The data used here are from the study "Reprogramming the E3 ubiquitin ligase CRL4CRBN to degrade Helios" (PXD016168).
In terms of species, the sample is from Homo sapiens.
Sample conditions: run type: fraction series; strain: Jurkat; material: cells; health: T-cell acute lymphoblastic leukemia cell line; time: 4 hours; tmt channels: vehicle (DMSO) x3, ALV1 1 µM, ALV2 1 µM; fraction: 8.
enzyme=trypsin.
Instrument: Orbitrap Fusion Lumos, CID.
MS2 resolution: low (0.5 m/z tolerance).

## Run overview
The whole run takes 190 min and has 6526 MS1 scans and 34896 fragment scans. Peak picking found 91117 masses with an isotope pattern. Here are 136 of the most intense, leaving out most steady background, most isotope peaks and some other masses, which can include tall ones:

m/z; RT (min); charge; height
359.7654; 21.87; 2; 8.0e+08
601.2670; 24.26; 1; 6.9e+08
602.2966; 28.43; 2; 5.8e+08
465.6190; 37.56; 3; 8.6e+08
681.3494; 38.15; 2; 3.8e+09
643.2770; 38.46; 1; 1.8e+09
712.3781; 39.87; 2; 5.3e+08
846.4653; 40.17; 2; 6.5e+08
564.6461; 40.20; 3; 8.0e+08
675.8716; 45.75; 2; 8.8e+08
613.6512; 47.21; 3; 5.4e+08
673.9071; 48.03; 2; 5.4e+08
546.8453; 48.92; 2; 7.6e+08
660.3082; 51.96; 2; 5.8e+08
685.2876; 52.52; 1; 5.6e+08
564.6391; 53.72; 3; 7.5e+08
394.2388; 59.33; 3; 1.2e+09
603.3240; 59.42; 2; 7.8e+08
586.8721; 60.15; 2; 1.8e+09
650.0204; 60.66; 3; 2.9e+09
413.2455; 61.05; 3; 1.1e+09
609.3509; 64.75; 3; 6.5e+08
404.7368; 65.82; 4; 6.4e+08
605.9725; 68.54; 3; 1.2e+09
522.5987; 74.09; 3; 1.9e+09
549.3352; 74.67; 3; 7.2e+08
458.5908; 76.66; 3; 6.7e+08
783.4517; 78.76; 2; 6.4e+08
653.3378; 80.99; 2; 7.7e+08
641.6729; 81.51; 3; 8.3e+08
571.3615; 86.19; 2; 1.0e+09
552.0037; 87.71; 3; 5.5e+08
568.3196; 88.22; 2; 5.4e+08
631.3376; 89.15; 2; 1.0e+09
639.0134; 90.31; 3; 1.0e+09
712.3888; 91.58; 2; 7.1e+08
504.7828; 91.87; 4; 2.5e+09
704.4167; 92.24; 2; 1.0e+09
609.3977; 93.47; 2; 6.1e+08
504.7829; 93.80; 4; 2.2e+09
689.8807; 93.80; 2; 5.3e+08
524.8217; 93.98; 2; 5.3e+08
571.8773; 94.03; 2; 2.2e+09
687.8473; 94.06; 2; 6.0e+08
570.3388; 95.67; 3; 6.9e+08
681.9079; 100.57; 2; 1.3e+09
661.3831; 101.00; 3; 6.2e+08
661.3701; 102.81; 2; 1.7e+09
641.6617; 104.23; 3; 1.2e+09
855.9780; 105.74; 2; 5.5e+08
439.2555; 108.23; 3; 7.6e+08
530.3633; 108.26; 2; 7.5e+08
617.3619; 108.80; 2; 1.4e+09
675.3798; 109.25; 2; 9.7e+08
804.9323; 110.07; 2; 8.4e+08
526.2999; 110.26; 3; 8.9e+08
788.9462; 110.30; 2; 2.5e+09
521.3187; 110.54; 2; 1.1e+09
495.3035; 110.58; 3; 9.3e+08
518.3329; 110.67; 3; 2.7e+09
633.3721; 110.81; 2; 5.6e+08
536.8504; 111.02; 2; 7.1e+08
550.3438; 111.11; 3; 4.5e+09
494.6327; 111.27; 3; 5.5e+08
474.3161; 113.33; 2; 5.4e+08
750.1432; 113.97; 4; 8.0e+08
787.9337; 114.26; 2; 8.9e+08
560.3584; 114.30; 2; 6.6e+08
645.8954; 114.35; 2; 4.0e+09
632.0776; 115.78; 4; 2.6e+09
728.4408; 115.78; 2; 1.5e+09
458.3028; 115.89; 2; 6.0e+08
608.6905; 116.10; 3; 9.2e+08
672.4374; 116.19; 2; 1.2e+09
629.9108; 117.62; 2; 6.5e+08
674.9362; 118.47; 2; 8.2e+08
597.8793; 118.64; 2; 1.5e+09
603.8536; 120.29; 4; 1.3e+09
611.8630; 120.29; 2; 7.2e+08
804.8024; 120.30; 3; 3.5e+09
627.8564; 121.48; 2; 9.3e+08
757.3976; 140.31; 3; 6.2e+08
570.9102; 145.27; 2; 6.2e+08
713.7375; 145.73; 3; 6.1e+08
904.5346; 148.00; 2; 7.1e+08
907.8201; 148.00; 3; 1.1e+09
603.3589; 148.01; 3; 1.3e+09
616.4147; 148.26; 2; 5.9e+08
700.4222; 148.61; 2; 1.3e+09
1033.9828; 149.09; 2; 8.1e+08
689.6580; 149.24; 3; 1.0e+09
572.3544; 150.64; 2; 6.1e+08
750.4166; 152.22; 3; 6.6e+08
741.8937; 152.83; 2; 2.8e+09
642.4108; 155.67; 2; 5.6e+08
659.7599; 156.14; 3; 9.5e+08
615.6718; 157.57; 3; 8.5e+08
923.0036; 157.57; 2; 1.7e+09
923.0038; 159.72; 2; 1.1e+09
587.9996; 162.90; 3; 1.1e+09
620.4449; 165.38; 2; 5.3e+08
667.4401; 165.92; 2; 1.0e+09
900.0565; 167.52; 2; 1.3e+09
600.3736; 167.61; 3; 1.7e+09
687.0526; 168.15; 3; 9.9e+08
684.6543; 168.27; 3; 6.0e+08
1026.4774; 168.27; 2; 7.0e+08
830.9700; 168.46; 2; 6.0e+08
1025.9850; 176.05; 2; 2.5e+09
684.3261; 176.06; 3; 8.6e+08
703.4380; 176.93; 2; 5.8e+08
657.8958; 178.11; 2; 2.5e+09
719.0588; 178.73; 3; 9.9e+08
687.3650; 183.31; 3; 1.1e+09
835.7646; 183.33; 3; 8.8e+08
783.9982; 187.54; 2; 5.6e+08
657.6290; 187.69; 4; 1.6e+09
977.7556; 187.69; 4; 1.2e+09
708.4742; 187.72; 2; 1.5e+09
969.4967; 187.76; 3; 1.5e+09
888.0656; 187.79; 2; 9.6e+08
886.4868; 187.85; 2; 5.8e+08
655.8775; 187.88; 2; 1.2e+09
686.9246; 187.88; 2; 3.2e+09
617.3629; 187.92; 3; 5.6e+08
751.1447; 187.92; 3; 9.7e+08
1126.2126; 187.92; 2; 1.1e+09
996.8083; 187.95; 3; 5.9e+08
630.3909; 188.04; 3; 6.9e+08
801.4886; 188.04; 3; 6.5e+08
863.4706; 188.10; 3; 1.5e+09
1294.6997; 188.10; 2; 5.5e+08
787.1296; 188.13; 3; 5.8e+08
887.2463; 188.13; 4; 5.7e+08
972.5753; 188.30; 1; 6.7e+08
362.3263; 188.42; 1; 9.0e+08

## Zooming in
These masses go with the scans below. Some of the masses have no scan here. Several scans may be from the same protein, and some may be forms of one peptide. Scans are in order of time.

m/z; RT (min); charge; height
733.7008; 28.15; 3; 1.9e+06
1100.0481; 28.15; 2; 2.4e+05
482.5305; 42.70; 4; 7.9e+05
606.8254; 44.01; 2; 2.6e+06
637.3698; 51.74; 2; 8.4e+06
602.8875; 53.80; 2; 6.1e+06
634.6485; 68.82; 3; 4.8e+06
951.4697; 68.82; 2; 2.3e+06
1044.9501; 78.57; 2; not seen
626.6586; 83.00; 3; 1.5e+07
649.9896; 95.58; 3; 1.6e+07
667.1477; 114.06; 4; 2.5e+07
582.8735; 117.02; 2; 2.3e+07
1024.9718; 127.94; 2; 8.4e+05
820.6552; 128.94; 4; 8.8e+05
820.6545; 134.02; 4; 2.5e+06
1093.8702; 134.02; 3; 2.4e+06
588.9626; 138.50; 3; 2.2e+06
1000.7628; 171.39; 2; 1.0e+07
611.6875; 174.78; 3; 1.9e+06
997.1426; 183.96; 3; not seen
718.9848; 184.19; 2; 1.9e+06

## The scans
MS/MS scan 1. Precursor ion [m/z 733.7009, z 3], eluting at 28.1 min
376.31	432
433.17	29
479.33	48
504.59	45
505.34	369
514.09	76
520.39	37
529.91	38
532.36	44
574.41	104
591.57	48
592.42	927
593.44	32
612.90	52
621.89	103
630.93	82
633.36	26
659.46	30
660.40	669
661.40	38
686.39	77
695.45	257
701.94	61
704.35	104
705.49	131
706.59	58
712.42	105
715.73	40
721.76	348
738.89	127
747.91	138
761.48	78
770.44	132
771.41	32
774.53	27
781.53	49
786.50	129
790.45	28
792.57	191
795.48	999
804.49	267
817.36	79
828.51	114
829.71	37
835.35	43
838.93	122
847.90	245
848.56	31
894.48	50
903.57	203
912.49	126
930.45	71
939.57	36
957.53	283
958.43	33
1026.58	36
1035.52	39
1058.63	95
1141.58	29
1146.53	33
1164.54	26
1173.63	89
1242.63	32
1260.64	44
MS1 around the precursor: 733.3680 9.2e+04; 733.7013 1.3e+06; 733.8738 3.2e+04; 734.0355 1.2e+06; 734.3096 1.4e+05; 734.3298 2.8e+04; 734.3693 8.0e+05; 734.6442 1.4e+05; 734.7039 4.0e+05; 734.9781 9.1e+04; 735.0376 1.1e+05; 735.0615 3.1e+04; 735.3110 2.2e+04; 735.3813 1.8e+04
Top candidate: (tmt)-QSSQPAETDSM(ox)SLSEK(tmt)
Reliability: 99%
Peak identities: 795.48 b13-H2O++, 592.42 y3, 660.40 b4, 376.31 y1, 505.34 y2, 721.76 y11++, 957.53 b7, 804.49 b13++, 695.45 b11-H2O++, 847.90 b14++, 903.57 b15-H2O++, 792.57 y5, 747.91 b12++, 770.44 y12++, 705.49 y4, 738.89 b12-H2O++, 912.49 b15++ or y15-H2O++, 838.93 b14-H2O++, 828.51 b6, 574.41 y3-H2O, 704.35 b11++, 621.89 y9++ or b10-H2O++, 1058.63 b8, 1173.63 b9, 630.93 b10++, 686.39 y10++, 706.59 y4 isotope, 612.90 y9-H2O++, 1260.64 b10, 532.36 b3, 529.91 b8++, 661.40 b4 isotope, 1026.58 y7, 958.43 b7 isotope, 593.44 y3 isotope, 1141.58 y8, 774.53 y5-H2O

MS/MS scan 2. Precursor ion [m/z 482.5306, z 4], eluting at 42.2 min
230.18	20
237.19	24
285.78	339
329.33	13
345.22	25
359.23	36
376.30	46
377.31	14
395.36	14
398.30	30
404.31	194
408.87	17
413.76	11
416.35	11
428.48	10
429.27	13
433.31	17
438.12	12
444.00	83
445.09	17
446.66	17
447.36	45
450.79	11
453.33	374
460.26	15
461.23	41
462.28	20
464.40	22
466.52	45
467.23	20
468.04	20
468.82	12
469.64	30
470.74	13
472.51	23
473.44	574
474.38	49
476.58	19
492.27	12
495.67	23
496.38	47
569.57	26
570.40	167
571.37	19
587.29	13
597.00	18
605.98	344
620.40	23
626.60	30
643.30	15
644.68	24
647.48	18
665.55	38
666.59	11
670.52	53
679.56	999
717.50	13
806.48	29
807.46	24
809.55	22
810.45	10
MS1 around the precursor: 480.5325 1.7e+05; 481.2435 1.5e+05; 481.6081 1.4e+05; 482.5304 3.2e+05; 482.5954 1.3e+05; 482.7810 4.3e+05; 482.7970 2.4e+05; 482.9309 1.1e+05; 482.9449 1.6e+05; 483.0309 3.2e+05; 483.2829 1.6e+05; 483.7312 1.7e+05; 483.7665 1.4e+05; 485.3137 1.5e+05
Top candidate: (tmt)-HTQIRPTM(ox)FPPK(tmt)
Reliability: 99%
Peak identities: 679.56 b9++, 473.44 y2, 453.33 b9+++, 605.98 b8++, 285.78 y3++, 404.31 b8+++, 570.40 y3, 474.38 y2 isotope, 376.30 y1, 237.19 y2++, 571.37 y3 isotope, 377.31 y1 isotope

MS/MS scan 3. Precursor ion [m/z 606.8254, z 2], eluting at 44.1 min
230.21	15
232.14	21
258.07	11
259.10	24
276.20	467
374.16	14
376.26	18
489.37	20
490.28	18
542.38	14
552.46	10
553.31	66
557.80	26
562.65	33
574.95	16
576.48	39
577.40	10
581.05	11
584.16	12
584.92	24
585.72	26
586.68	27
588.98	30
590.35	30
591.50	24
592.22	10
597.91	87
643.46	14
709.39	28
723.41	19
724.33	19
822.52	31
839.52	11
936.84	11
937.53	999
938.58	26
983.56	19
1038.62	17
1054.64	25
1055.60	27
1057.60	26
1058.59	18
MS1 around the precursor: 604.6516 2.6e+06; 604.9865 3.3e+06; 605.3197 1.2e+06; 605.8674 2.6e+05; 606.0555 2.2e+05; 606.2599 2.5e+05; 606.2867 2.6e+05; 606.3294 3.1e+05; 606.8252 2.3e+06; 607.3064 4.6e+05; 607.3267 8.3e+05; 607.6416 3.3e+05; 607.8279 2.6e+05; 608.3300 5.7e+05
Top candidate: (tmt)-GSTSFLDTR
Reliability: 99%
Peak identities: 937.53 b7, 276.20 y2, 597.91 precursor-H2O++, 822.52 b6, 709.39 b5, 938.58 b7 isotope

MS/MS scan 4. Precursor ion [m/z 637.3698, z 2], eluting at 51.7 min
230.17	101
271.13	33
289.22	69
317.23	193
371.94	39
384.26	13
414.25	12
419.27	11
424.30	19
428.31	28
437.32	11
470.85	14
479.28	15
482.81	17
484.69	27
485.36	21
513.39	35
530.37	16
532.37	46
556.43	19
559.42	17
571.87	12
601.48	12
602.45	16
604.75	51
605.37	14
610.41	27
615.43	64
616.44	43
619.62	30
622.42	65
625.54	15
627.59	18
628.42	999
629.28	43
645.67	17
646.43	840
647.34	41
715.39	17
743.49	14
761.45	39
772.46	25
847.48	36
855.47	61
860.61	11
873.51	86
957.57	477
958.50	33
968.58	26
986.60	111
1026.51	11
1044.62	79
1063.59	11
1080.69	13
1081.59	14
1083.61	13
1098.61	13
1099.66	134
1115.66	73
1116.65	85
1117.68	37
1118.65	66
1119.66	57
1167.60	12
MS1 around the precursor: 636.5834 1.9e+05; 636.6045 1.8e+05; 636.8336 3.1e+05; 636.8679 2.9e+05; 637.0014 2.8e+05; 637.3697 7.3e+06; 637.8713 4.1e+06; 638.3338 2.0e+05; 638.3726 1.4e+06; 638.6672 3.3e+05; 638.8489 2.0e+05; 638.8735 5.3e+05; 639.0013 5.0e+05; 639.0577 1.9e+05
Top candidate: (tmt)-SPVDSGTILR
Reliability: 99%
Peak identities: 646.43 y6, 957.57 y9, 317.23 b1, 1099.66 b9, 986.60 b8, 873.51 b7, 289.22 a1, 855.47 b7-H2O, 647.34 y6 isotope, 761.45 y7, 513.39 b3, 958.50 y9 isotope, 610.41 b4-H2O, 968.58 b8-H2O, 772.46 b6, 715.39 b5

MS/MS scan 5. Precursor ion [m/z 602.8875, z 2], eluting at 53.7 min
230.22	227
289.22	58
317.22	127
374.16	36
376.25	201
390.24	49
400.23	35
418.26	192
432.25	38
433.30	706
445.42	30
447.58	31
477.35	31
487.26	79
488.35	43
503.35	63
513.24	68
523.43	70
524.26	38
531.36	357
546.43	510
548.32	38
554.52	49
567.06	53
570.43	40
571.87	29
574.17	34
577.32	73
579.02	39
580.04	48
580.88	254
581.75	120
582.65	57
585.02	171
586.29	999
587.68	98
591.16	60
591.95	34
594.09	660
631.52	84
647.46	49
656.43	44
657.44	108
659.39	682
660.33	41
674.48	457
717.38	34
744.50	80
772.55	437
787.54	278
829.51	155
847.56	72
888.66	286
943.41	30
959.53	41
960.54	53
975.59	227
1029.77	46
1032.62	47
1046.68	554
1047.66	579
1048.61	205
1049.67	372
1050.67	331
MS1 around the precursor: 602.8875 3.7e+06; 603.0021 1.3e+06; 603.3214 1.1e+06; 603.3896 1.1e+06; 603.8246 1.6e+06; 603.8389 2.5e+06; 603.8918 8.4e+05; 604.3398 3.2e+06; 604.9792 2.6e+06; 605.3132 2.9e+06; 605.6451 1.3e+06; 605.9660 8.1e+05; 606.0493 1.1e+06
Top candidate: (tmt)-STLQIGK(tmt)
Reliability: 99%
Peak identities: 433.30 y2, 659.39 b4, 594.09 precursor-H2O++, 546.43 y3, 674.48 y4, 772.55 b5, 531.36 b3, 888.66 y6, 787.54 y5, 376.25 y1, 418.26 b2, 829.51 b6, 317.22 b1, 657.44 y4-NH3, 744.50 a5, 513.24 b3-H2O, 503.35 a3, 289.22 a1, 390.24 a2, 656.43 y4-H2O, 660.33 b4 isotope, 400.23 b2-H2O

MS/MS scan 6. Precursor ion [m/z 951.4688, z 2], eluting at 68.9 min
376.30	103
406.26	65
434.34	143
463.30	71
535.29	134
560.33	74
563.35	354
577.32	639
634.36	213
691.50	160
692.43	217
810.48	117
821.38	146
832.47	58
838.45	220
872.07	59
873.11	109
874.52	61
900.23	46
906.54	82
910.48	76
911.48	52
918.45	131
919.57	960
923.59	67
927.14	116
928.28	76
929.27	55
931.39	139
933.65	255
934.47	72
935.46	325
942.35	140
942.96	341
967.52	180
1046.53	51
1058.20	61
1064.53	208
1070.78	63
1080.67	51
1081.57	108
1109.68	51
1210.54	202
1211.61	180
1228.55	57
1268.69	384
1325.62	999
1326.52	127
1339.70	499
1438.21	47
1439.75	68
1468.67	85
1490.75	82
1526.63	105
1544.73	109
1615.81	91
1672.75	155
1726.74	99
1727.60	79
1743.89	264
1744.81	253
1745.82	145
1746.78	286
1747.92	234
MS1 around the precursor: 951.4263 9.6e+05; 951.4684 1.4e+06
Top candidate: (tmt)-GFEAGFENEDNSK(tmt)
Reliability: 99%
Peak identities: 1325.62 b10, 577.32 y3, 1339.70 y10, 1268.69 y9, 563.35 b3, 942.96 precursor-H2O++, 935.46 y6, 838.45 b6, 692.43 y4, 634.36 b4, 1064.53 y7, 1210.54 b9, 1211.61 y8, 967.52 b7, 691.50 b5, 821.38 y5, 434.34 b2, 535.29 a3, 918.45 y6-NH3, 1326.52 b10 isotope, 810.48 a6, 1081.57 b8, 1526.63 b12, 376.30 y1, 1615.81 y12, 1468.67 y11, 560.33 y3-NH3, 463.30 y2, 1439.75 b11, 406.26 a2, 1046.53 y7-H2O

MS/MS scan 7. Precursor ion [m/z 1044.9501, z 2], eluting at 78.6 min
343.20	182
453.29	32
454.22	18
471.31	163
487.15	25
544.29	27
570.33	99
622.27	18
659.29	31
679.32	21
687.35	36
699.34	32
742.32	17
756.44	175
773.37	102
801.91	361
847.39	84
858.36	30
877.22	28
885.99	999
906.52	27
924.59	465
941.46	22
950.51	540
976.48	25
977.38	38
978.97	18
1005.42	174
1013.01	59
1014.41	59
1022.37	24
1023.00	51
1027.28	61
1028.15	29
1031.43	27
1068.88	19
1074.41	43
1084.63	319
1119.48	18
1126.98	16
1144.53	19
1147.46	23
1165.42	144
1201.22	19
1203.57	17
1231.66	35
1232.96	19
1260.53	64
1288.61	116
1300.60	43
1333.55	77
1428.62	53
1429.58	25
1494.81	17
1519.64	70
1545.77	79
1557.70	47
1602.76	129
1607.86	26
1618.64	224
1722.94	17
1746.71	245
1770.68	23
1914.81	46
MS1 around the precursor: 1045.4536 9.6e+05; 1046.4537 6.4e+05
Top candidate: (ac)-M(ox)EPAGPC(cam)GFC(cam)PAGEVQPAR
Reliability: 99%
Peak identities: 885.99 y17++, 950.51 y18++, 924.59 y9, 801.91 y15++, 1084.63 y10, 1746.71 b16, 1618.64 b15, 343.20 y3, 756.44 y7, 1005.42 b9, 471.31 y4, 1165.42 b10, 1602.76 y15, 1288.61 y12, 773.37 a7 or y14++, 570.33 y5, 1545.77 y14, 1333.55 b12, 1519.64 b14, 1914.81 b18, 977.38 a9, 1231.66 y11, 453.29 y4-H2O, 699.34 y6, 858.36 b8, 906.52 y9-H2O, 544.29 b5, 487.15 b4, 1147.46 b10-H2O, 941.46 y18-H2O++

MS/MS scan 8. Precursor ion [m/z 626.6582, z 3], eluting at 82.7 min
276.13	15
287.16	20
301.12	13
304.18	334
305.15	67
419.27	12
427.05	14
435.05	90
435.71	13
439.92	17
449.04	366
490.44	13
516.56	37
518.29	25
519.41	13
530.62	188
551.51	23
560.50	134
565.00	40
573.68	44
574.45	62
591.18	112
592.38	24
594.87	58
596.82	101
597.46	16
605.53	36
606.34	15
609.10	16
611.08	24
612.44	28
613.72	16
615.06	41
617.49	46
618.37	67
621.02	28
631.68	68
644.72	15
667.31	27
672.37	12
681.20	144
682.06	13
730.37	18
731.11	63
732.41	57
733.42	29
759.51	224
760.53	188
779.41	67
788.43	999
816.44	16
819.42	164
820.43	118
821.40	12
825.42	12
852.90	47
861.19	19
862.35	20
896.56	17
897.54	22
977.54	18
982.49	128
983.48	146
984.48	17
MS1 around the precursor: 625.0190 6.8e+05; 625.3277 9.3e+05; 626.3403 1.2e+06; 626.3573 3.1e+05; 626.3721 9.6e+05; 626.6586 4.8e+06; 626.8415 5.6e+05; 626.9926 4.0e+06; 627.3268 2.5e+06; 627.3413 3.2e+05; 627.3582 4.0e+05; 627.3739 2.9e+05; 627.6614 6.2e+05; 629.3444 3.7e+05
Top candidate: (tmt)-FITPAHYSDVVDER
Reliability: 99%
Peak identities: 449.04 b6++, 304.18 y2, 759.51 b5, 530.62 b7++, 819.42 y7, 681.20 b10++, 560.50 y9++, 982.49 y8, 732.41 y6, 617.49 y5, 733.42 y6 isotope, 518.29 y4, 287.16 y2-NH3

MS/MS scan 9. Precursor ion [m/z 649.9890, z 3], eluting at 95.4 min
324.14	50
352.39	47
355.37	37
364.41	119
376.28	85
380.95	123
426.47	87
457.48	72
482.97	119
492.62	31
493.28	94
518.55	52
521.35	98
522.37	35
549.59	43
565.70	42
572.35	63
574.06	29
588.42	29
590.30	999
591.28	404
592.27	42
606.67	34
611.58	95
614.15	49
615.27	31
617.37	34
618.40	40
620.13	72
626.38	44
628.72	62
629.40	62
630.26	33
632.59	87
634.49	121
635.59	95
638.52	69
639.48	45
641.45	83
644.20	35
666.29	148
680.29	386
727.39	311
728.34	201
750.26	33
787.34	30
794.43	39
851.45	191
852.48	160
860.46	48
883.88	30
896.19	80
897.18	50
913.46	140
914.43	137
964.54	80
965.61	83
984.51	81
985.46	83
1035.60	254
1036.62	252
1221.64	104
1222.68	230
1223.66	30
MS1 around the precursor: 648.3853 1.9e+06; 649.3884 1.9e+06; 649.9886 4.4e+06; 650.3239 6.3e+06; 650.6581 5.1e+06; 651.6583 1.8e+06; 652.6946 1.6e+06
Top candidate: (tmt)-GYAIC(cam)GLAWHPTC(cam)GR
Reliability: 99%
Peak identities: 590.30 y5, 591.28 y5 isotope, 680.29 b10++, 727.39 y6, 1035.60 b8, 851.45 b6, 913.46 y7, 634.49 b4, 482.97 b7++, 364.41 y6++, 1221.64 b9, 521.35 b3, 611.58 b9++, 493.28 y4, 426.47 b6++, 984.51 y8, 964.54 b7, 457.48 y7++, 572.35 y5-H2O, 518.55 b8++, 794.43 b5, 522.37 b3 isotope

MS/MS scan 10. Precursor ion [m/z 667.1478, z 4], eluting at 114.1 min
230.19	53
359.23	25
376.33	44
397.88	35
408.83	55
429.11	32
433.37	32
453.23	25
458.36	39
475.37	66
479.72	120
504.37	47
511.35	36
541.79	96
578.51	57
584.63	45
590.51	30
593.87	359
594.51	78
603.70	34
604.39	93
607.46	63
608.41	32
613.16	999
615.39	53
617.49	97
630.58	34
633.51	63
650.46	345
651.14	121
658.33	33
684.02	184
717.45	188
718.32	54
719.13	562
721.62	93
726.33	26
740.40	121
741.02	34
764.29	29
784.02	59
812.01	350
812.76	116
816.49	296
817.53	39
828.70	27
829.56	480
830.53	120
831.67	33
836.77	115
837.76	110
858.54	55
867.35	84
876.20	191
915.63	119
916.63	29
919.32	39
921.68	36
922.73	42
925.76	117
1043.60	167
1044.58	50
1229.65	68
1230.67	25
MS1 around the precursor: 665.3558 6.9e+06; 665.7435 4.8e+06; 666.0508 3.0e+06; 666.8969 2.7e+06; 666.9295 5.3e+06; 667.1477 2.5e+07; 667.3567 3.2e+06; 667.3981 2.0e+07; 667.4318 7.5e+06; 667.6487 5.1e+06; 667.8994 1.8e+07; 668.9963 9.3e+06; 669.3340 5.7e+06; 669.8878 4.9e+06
Top candidate: (tmt)-STGELVVQWHLK(tmt)PVEQK(tmt)
Reliability: 99%
Peak identities: 613.16 b12+++, 719.13 y8++, 829.56 y5, 593.87 y6++, 812.01 y9++, 650.46 y12+++ or y7++, 816.49 b6, 876.20 y10++, 717.45 b5, 684.02 b10++, 1043.60 b8, 740.40 b11++, 830.53 y5 isotope, 479.72 y8+++, 915.63 b7, 925.76 y11++, 617.49 y11+++, 541.79 y9+++, 604.39 b4, 721.62 b15+++, 1229.65 b9, 475.37 b3, 633.51 y3, 718.32 b5 isotope, 1044.58 b8 isotope, 504.37 y2, 376.33 y1, 919.32 b12++, 817.53 b6 isotope, 1230.67 b9 isotope

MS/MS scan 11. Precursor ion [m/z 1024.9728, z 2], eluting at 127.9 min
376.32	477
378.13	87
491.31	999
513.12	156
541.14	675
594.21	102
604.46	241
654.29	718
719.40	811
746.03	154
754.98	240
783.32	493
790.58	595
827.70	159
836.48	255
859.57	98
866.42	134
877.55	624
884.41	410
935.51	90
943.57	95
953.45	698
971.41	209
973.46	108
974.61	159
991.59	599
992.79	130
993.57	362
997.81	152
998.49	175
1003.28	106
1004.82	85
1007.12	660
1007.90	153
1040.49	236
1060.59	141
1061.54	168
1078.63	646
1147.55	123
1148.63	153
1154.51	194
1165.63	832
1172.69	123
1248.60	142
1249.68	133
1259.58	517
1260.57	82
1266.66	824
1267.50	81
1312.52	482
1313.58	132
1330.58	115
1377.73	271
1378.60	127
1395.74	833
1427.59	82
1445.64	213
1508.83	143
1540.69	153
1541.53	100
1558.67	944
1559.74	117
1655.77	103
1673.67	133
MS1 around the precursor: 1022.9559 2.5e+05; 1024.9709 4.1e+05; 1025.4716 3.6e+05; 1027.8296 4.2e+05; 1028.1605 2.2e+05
Top candidate: no peptide assigned

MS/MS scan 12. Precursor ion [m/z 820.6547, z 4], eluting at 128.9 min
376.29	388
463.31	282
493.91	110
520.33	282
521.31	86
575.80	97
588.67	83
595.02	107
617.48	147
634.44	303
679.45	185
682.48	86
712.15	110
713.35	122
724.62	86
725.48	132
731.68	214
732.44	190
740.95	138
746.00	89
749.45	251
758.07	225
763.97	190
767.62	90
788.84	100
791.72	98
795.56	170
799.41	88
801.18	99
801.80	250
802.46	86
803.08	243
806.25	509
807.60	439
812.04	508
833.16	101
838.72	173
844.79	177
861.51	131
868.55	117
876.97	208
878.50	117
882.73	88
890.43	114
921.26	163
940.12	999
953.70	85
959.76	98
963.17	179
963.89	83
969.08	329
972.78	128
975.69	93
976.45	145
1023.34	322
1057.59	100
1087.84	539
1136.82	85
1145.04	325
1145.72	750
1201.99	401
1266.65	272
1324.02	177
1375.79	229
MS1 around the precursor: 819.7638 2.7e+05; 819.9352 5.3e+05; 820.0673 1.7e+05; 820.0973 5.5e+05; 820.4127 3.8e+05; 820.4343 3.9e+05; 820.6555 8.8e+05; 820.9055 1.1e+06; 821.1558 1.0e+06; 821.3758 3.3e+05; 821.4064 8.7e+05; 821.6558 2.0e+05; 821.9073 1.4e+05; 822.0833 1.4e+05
Top candidate: (tmt)-LESPSFTGTGDTEIAHATEDLEN(deam)NGSK(tmt)
Reliability: 40%
Alternatives: (tmt)-LESPSFTGTGDTEIAHATEDLENN(deam)GSK(tmt), probability 25%
Peak identities under the best match: 1087.84 b19++, 1201.99 b21++, 376.29 y1, 1145.04 y20++ or b20++, 1023.34 b18++, 634.44 y4, 463.31 y2, 520.33 y3, 749.45 y5, 972.78 b17++, 878.50 y6, 868.55 b15++, 890.43 b6, 833.16 b14++, 767.62 b13-H2O++, 521.31 y3 isotope

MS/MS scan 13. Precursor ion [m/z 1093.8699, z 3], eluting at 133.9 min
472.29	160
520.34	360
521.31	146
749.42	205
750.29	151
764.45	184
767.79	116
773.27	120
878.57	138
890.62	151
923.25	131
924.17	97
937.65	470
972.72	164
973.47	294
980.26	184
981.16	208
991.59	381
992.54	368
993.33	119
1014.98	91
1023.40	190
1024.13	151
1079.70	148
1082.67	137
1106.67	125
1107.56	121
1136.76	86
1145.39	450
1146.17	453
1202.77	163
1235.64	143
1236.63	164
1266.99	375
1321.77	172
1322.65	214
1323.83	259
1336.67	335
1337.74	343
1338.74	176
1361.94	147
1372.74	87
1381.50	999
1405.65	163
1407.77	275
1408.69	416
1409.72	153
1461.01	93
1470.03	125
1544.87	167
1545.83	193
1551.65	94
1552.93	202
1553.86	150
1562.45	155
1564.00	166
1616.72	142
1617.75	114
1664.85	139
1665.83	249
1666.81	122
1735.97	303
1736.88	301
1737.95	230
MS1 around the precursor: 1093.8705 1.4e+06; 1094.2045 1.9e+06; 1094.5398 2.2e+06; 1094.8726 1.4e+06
Top candidate: (tmt)-LESPSFTGTGDTEIAHATEDLENN(deam)GSK(tmt)
Reliability: 90%
Alternatives: (tmt)-LESPSFTGTGDTEIAHATEDLEN(deam)NGSK(tmt), probability 5%
Peak identities under the best match: 1145.39 y20++ or b20++, 991.59 y7 or b7, 520.34 y3, 1337.74 y10 isotope, 1336.67 y10, 1735.97 b15, 1736.88 b15 isotope, 1407.77 y11, 749.42 y5, 1545.83 y12 isotope, 1023.40 b18++, 980.26 y16++, 1321.77 b11, 1544.87 y12, 972.72 b17++, 472.29 b2, 890.62 b6, 521.31 y3 isotope, 1235.64 y9, 1664.85 b14, 878.57 y6, 1106.67 y8, 1551.65 b13

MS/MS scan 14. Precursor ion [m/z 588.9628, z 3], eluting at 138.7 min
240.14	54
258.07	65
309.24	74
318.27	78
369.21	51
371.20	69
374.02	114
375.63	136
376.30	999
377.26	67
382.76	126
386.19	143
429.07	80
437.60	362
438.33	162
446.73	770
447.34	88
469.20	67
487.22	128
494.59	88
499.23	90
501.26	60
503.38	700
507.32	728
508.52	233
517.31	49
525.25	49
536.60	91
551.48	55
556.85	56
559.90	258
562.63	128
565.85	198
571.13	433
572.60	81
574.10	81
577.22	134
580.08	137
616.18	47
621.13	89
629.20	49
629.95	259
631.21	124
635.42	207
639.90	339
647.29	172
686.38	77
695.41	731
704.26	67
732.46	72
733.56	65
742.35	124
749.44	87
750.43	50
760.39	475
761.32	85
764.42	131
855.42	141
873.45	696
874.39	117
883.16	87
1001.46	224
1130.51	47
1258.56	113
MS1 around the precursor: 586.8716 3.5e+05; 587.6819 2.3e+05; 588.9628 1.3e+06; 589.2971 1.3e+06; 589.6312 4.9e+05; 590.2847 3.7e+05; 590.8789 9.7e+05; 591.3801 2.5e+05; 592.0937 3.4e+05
Top candidate: EDLEC(cam)LIQEQMK(tmt)
Reliability: 99%
Peak identities: 376.30 y1, 446.73 y5++, 695.41 b11++, 507.32 y2, 503.38 y6++, 873.45 b7, 760.39 b6, 437.60 b7++, 639.90 y8++, 629.95 b10++, 559.90 y7++, 1001.46 b8, 635.42 y3, 565.85 b9++, 647.29 b5, 855.42 b7-H2O, 764.42 y4, 487.22 b4, 382.76 y4++, 742.35 b6-H2O, 874.39 b7 isotope, 1258.56 b10, 761.32 b6 isotope, 318.27 y3++, 686.38 b11-H2O++, 377.26 y1 isotope, 704.26 y9++, 469.20 b4-H2O, 501.26 b8++, 556.85 b9-H2O++, 629.20 b5-H2O, 1130.51 b9

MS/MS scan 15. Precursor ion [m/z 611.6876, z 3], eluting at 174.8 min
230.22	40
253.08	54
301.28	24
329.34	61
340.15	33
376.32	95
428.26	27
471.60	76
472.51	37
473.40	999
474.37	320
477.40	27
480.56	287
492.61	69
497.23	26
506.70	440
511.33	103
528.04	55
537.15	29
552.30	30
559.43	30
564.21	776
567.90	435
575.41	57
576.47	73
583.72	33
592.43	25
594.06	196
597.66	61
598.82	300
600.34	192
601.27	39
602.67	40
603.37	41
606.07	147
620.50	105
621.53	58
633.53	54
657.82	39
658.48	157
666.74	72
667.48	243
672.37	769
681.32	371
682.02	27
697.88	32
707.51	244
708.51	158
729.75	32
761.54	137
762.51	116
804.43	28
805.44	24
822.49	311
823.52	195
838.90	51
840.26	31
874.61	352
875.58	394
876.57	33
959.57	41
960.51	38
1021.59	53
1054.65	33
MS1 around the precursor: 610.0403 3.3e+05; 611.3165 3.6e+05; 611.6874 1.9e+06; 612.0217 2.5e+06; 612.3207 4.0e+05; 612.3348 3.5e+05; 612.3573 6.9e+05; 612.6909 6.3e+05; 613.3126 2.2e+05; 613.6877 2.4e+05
Top candidate: (tmt)-VVFWLHDSFPK(tmt)
Reliability: 99%
Peak identities: 473.40 y2, 564.21 b7++, 506.70 b6++, 681.32 b9++, 874.61 b5, 474.37 y2 isotope, 822.49 y5, 480.56 y6++, 707.51 y4, 823.52 y5 isotope, 606.07 precursor-H2O+++, 761.54 b4, 620.50 y3, 376.32 y1, 329.34 b1, 575.41 b3, 959.57 y6, 1054.65 y7-H2O, 301.28 a1

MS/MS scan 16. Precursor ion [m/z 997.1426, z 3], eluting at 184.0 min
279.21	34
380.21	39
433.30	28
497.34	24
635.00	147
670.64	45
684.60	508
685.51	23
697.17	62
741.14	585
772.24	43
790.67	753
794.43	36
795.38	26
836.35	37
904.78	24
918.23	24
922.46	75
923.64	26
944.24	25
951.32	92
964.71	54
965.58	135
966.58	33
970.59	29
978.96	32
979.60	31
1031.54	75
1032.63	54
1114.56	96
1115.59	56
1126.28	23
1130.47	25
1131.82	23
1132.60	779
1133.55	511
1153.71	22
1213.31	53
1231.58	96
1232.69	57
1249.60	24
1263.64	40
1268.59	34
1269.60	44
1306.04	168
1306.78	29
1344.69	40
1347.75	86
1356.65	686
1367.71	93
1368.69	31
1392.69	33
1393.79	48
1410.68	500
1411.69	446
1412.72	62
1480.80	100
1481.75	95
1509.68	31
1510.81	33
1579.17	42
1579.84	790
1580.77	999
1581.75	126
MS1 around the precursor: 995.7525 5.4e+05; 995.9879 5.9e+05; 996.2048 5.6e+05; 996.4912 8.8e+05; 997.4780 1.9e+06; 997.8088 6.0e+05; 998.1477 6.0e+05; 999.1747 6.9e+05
Top candidate: (tmt)-LAGYC(cam)QAC(cam)DVLVPSSDSTSQQLTPY
Reliability: 90%
Peak identities: 1579.84 b12, 790.67 b12++, 1356.65 b23++, 741.14 b11++, 684.60 b10++, 1410.68 y13, 1411.69 y13 isotope, 1306.04 b22++, 635.00 b9++, 965.58 a7, 1480.80 b11, 1481.75 b11 isotope, 1367.71 b10, 922.46 b6, 380.21 y3, 836.35 y7, 794.43 b5, 279.21 y2, 1268.59 b9, 1392.69 y13-H2O, 1510.81 y14 isotope, 1368.69 b10 isotope, 1509.68 y14, 923.64 b6 isotope, 1153.71 b8

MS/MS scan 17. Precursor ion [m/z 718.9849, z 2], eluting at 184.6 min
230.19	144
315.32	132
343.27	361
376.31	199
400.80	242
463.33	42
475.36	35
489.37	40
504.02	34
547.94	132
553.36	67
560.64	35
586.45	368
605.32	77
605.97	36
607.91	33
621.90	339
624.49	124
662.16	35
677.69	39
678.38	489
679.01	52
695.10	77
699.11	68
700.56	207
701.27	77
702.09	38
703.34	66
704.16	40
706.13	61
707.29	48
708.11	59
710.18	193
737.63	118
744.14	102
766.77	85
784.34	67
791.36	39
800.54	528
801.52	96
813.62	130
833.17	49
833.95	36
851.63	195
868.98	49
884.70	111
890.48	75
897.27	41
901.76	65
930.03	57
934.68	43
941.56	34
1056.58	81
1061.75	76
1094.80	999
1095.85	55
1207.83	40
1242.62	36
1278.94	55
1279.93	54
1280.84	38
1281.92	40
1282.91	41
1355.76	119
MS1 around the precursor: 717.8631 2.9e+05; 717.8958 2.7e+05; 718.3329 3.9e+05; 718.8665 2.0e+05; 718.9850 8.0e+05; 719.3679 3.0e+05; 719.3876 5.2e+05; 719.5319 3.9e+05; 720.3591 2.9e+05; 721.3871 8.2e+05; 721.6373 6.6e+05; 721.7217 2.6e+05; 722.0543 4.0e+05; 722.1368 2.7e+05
Top candidate: (tmt)-LPLALNPLK(tmt)
Reliability: 99%
Peak identities: 1094.80 y8, 586.45 y3, 343.27 b1, 700.56 y4, 376.31 y1, 851.63 b6, 710.18 precursor-H2O++, 315.32 a1, 547.94 y8++, 813.62 y5, 624.49 b4, 737.63 b5, 884.70 y6, 1061.75 b8, 553.36 b3, 1095.85 y8 isotope, 489.37 y2

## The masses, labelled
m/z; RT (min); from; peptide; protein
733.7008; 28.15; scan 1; (tmt)-QSSQPAETDSM(ox)SLSEK(tmt); ZC3HC1
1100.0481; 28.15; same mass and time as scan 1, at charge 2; (tmt)-QSSQPAETDSM(ox)SLSEK(tmt); ZC3HC1
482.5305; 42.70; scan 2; (tmt)-HTQIRPTM(ox)FPPK(tmt); NSUN2
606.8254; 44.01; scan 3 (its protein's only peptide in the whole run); (tmt)-GSTSFLDTR; TBC1D10C (rests on one peptide)
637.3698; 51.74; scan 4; (tmt)-SPVDSGTILR; CENPF
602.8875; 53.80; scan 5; (tmt)-STLQIGK(tmt); CENPF
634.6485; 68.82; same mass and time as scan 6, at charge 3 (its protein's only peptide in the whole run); (tmt)-GFEAGFENEDNSK(tmt); ZSCAN29 (rests on one peptide)
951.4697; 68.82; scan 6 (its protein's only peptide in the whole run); (tmt)-GFEAGFENEDNSK(tmt); ZSCAN29 (rests on one peptide)
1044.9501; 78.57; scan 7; (ac)-M(ox)EPAGPC(cam)GFC(cam)PAGEVQPAR; ZNHIT2
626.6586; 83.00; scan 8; (tmt)-FITPAHYSDVVDER; RPAP2
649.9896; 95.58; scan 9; (tmt)-GYAIC(cam)GLAWHPTC(cam)GR; WDHD1
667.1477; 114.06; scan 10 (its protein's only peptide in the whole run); (tmt)-STGELVVQWHLK(tmt)PVEQK(tmt); MRPL30 (rests on one peptide)
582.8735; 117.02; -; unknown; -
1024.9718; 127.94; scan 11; unknown; -
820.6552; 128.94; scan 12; (tmt)-LESPSFTGTGDTEIAHATEDLEN(deam)NGSK(tmt) (only a guess); NSUN2, if the peptide is right
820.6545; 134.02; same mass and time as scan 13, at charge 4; (tmt)-LESPSFTGTGDTEIAHATEDLENN(deam)GSK(tmt) (site uncertain); NSUN2
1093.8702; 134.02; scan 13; (tmt)-LESPSFTGTGDTEIAHATEDLENN(deam)GSK(tmt) (site uncertain); NSUN2
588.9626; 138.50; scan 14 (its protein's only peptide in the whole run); EDLEC(cam)LIQEQMK(tmt); ADD3 (rests on one peptide)
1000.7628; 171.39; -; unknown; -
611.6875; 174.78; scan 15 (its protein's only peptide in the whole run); (tmt)-VVFWLHDSFPK(tmt); MLLT1 (rests on one peptide)
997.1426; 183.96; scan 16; (tmt)-LAGYC(cam)QAC(cam)DVLVPSSDSTSQQLTPY; INTS8
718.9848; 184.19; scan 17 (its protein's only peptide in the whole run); (tmt)-LPLALNPLK(tmt); CCDC15 (rests on one peptide)

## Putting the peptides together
- Scans 2 and 13: 2 peptides of RNA cytosine C(5)-methyltransferase NSUN2 (NSUN2, Q08J23). These scans cover residues 385-396 and 471-497 of its 767 residues. Scan 12 may belong here too.
- Scans 4 and 5: 2 peptides of Centromere protein F (CENPF, P49454). These scans cover residues 257-263 and 3054-3063 of its 3114 residues.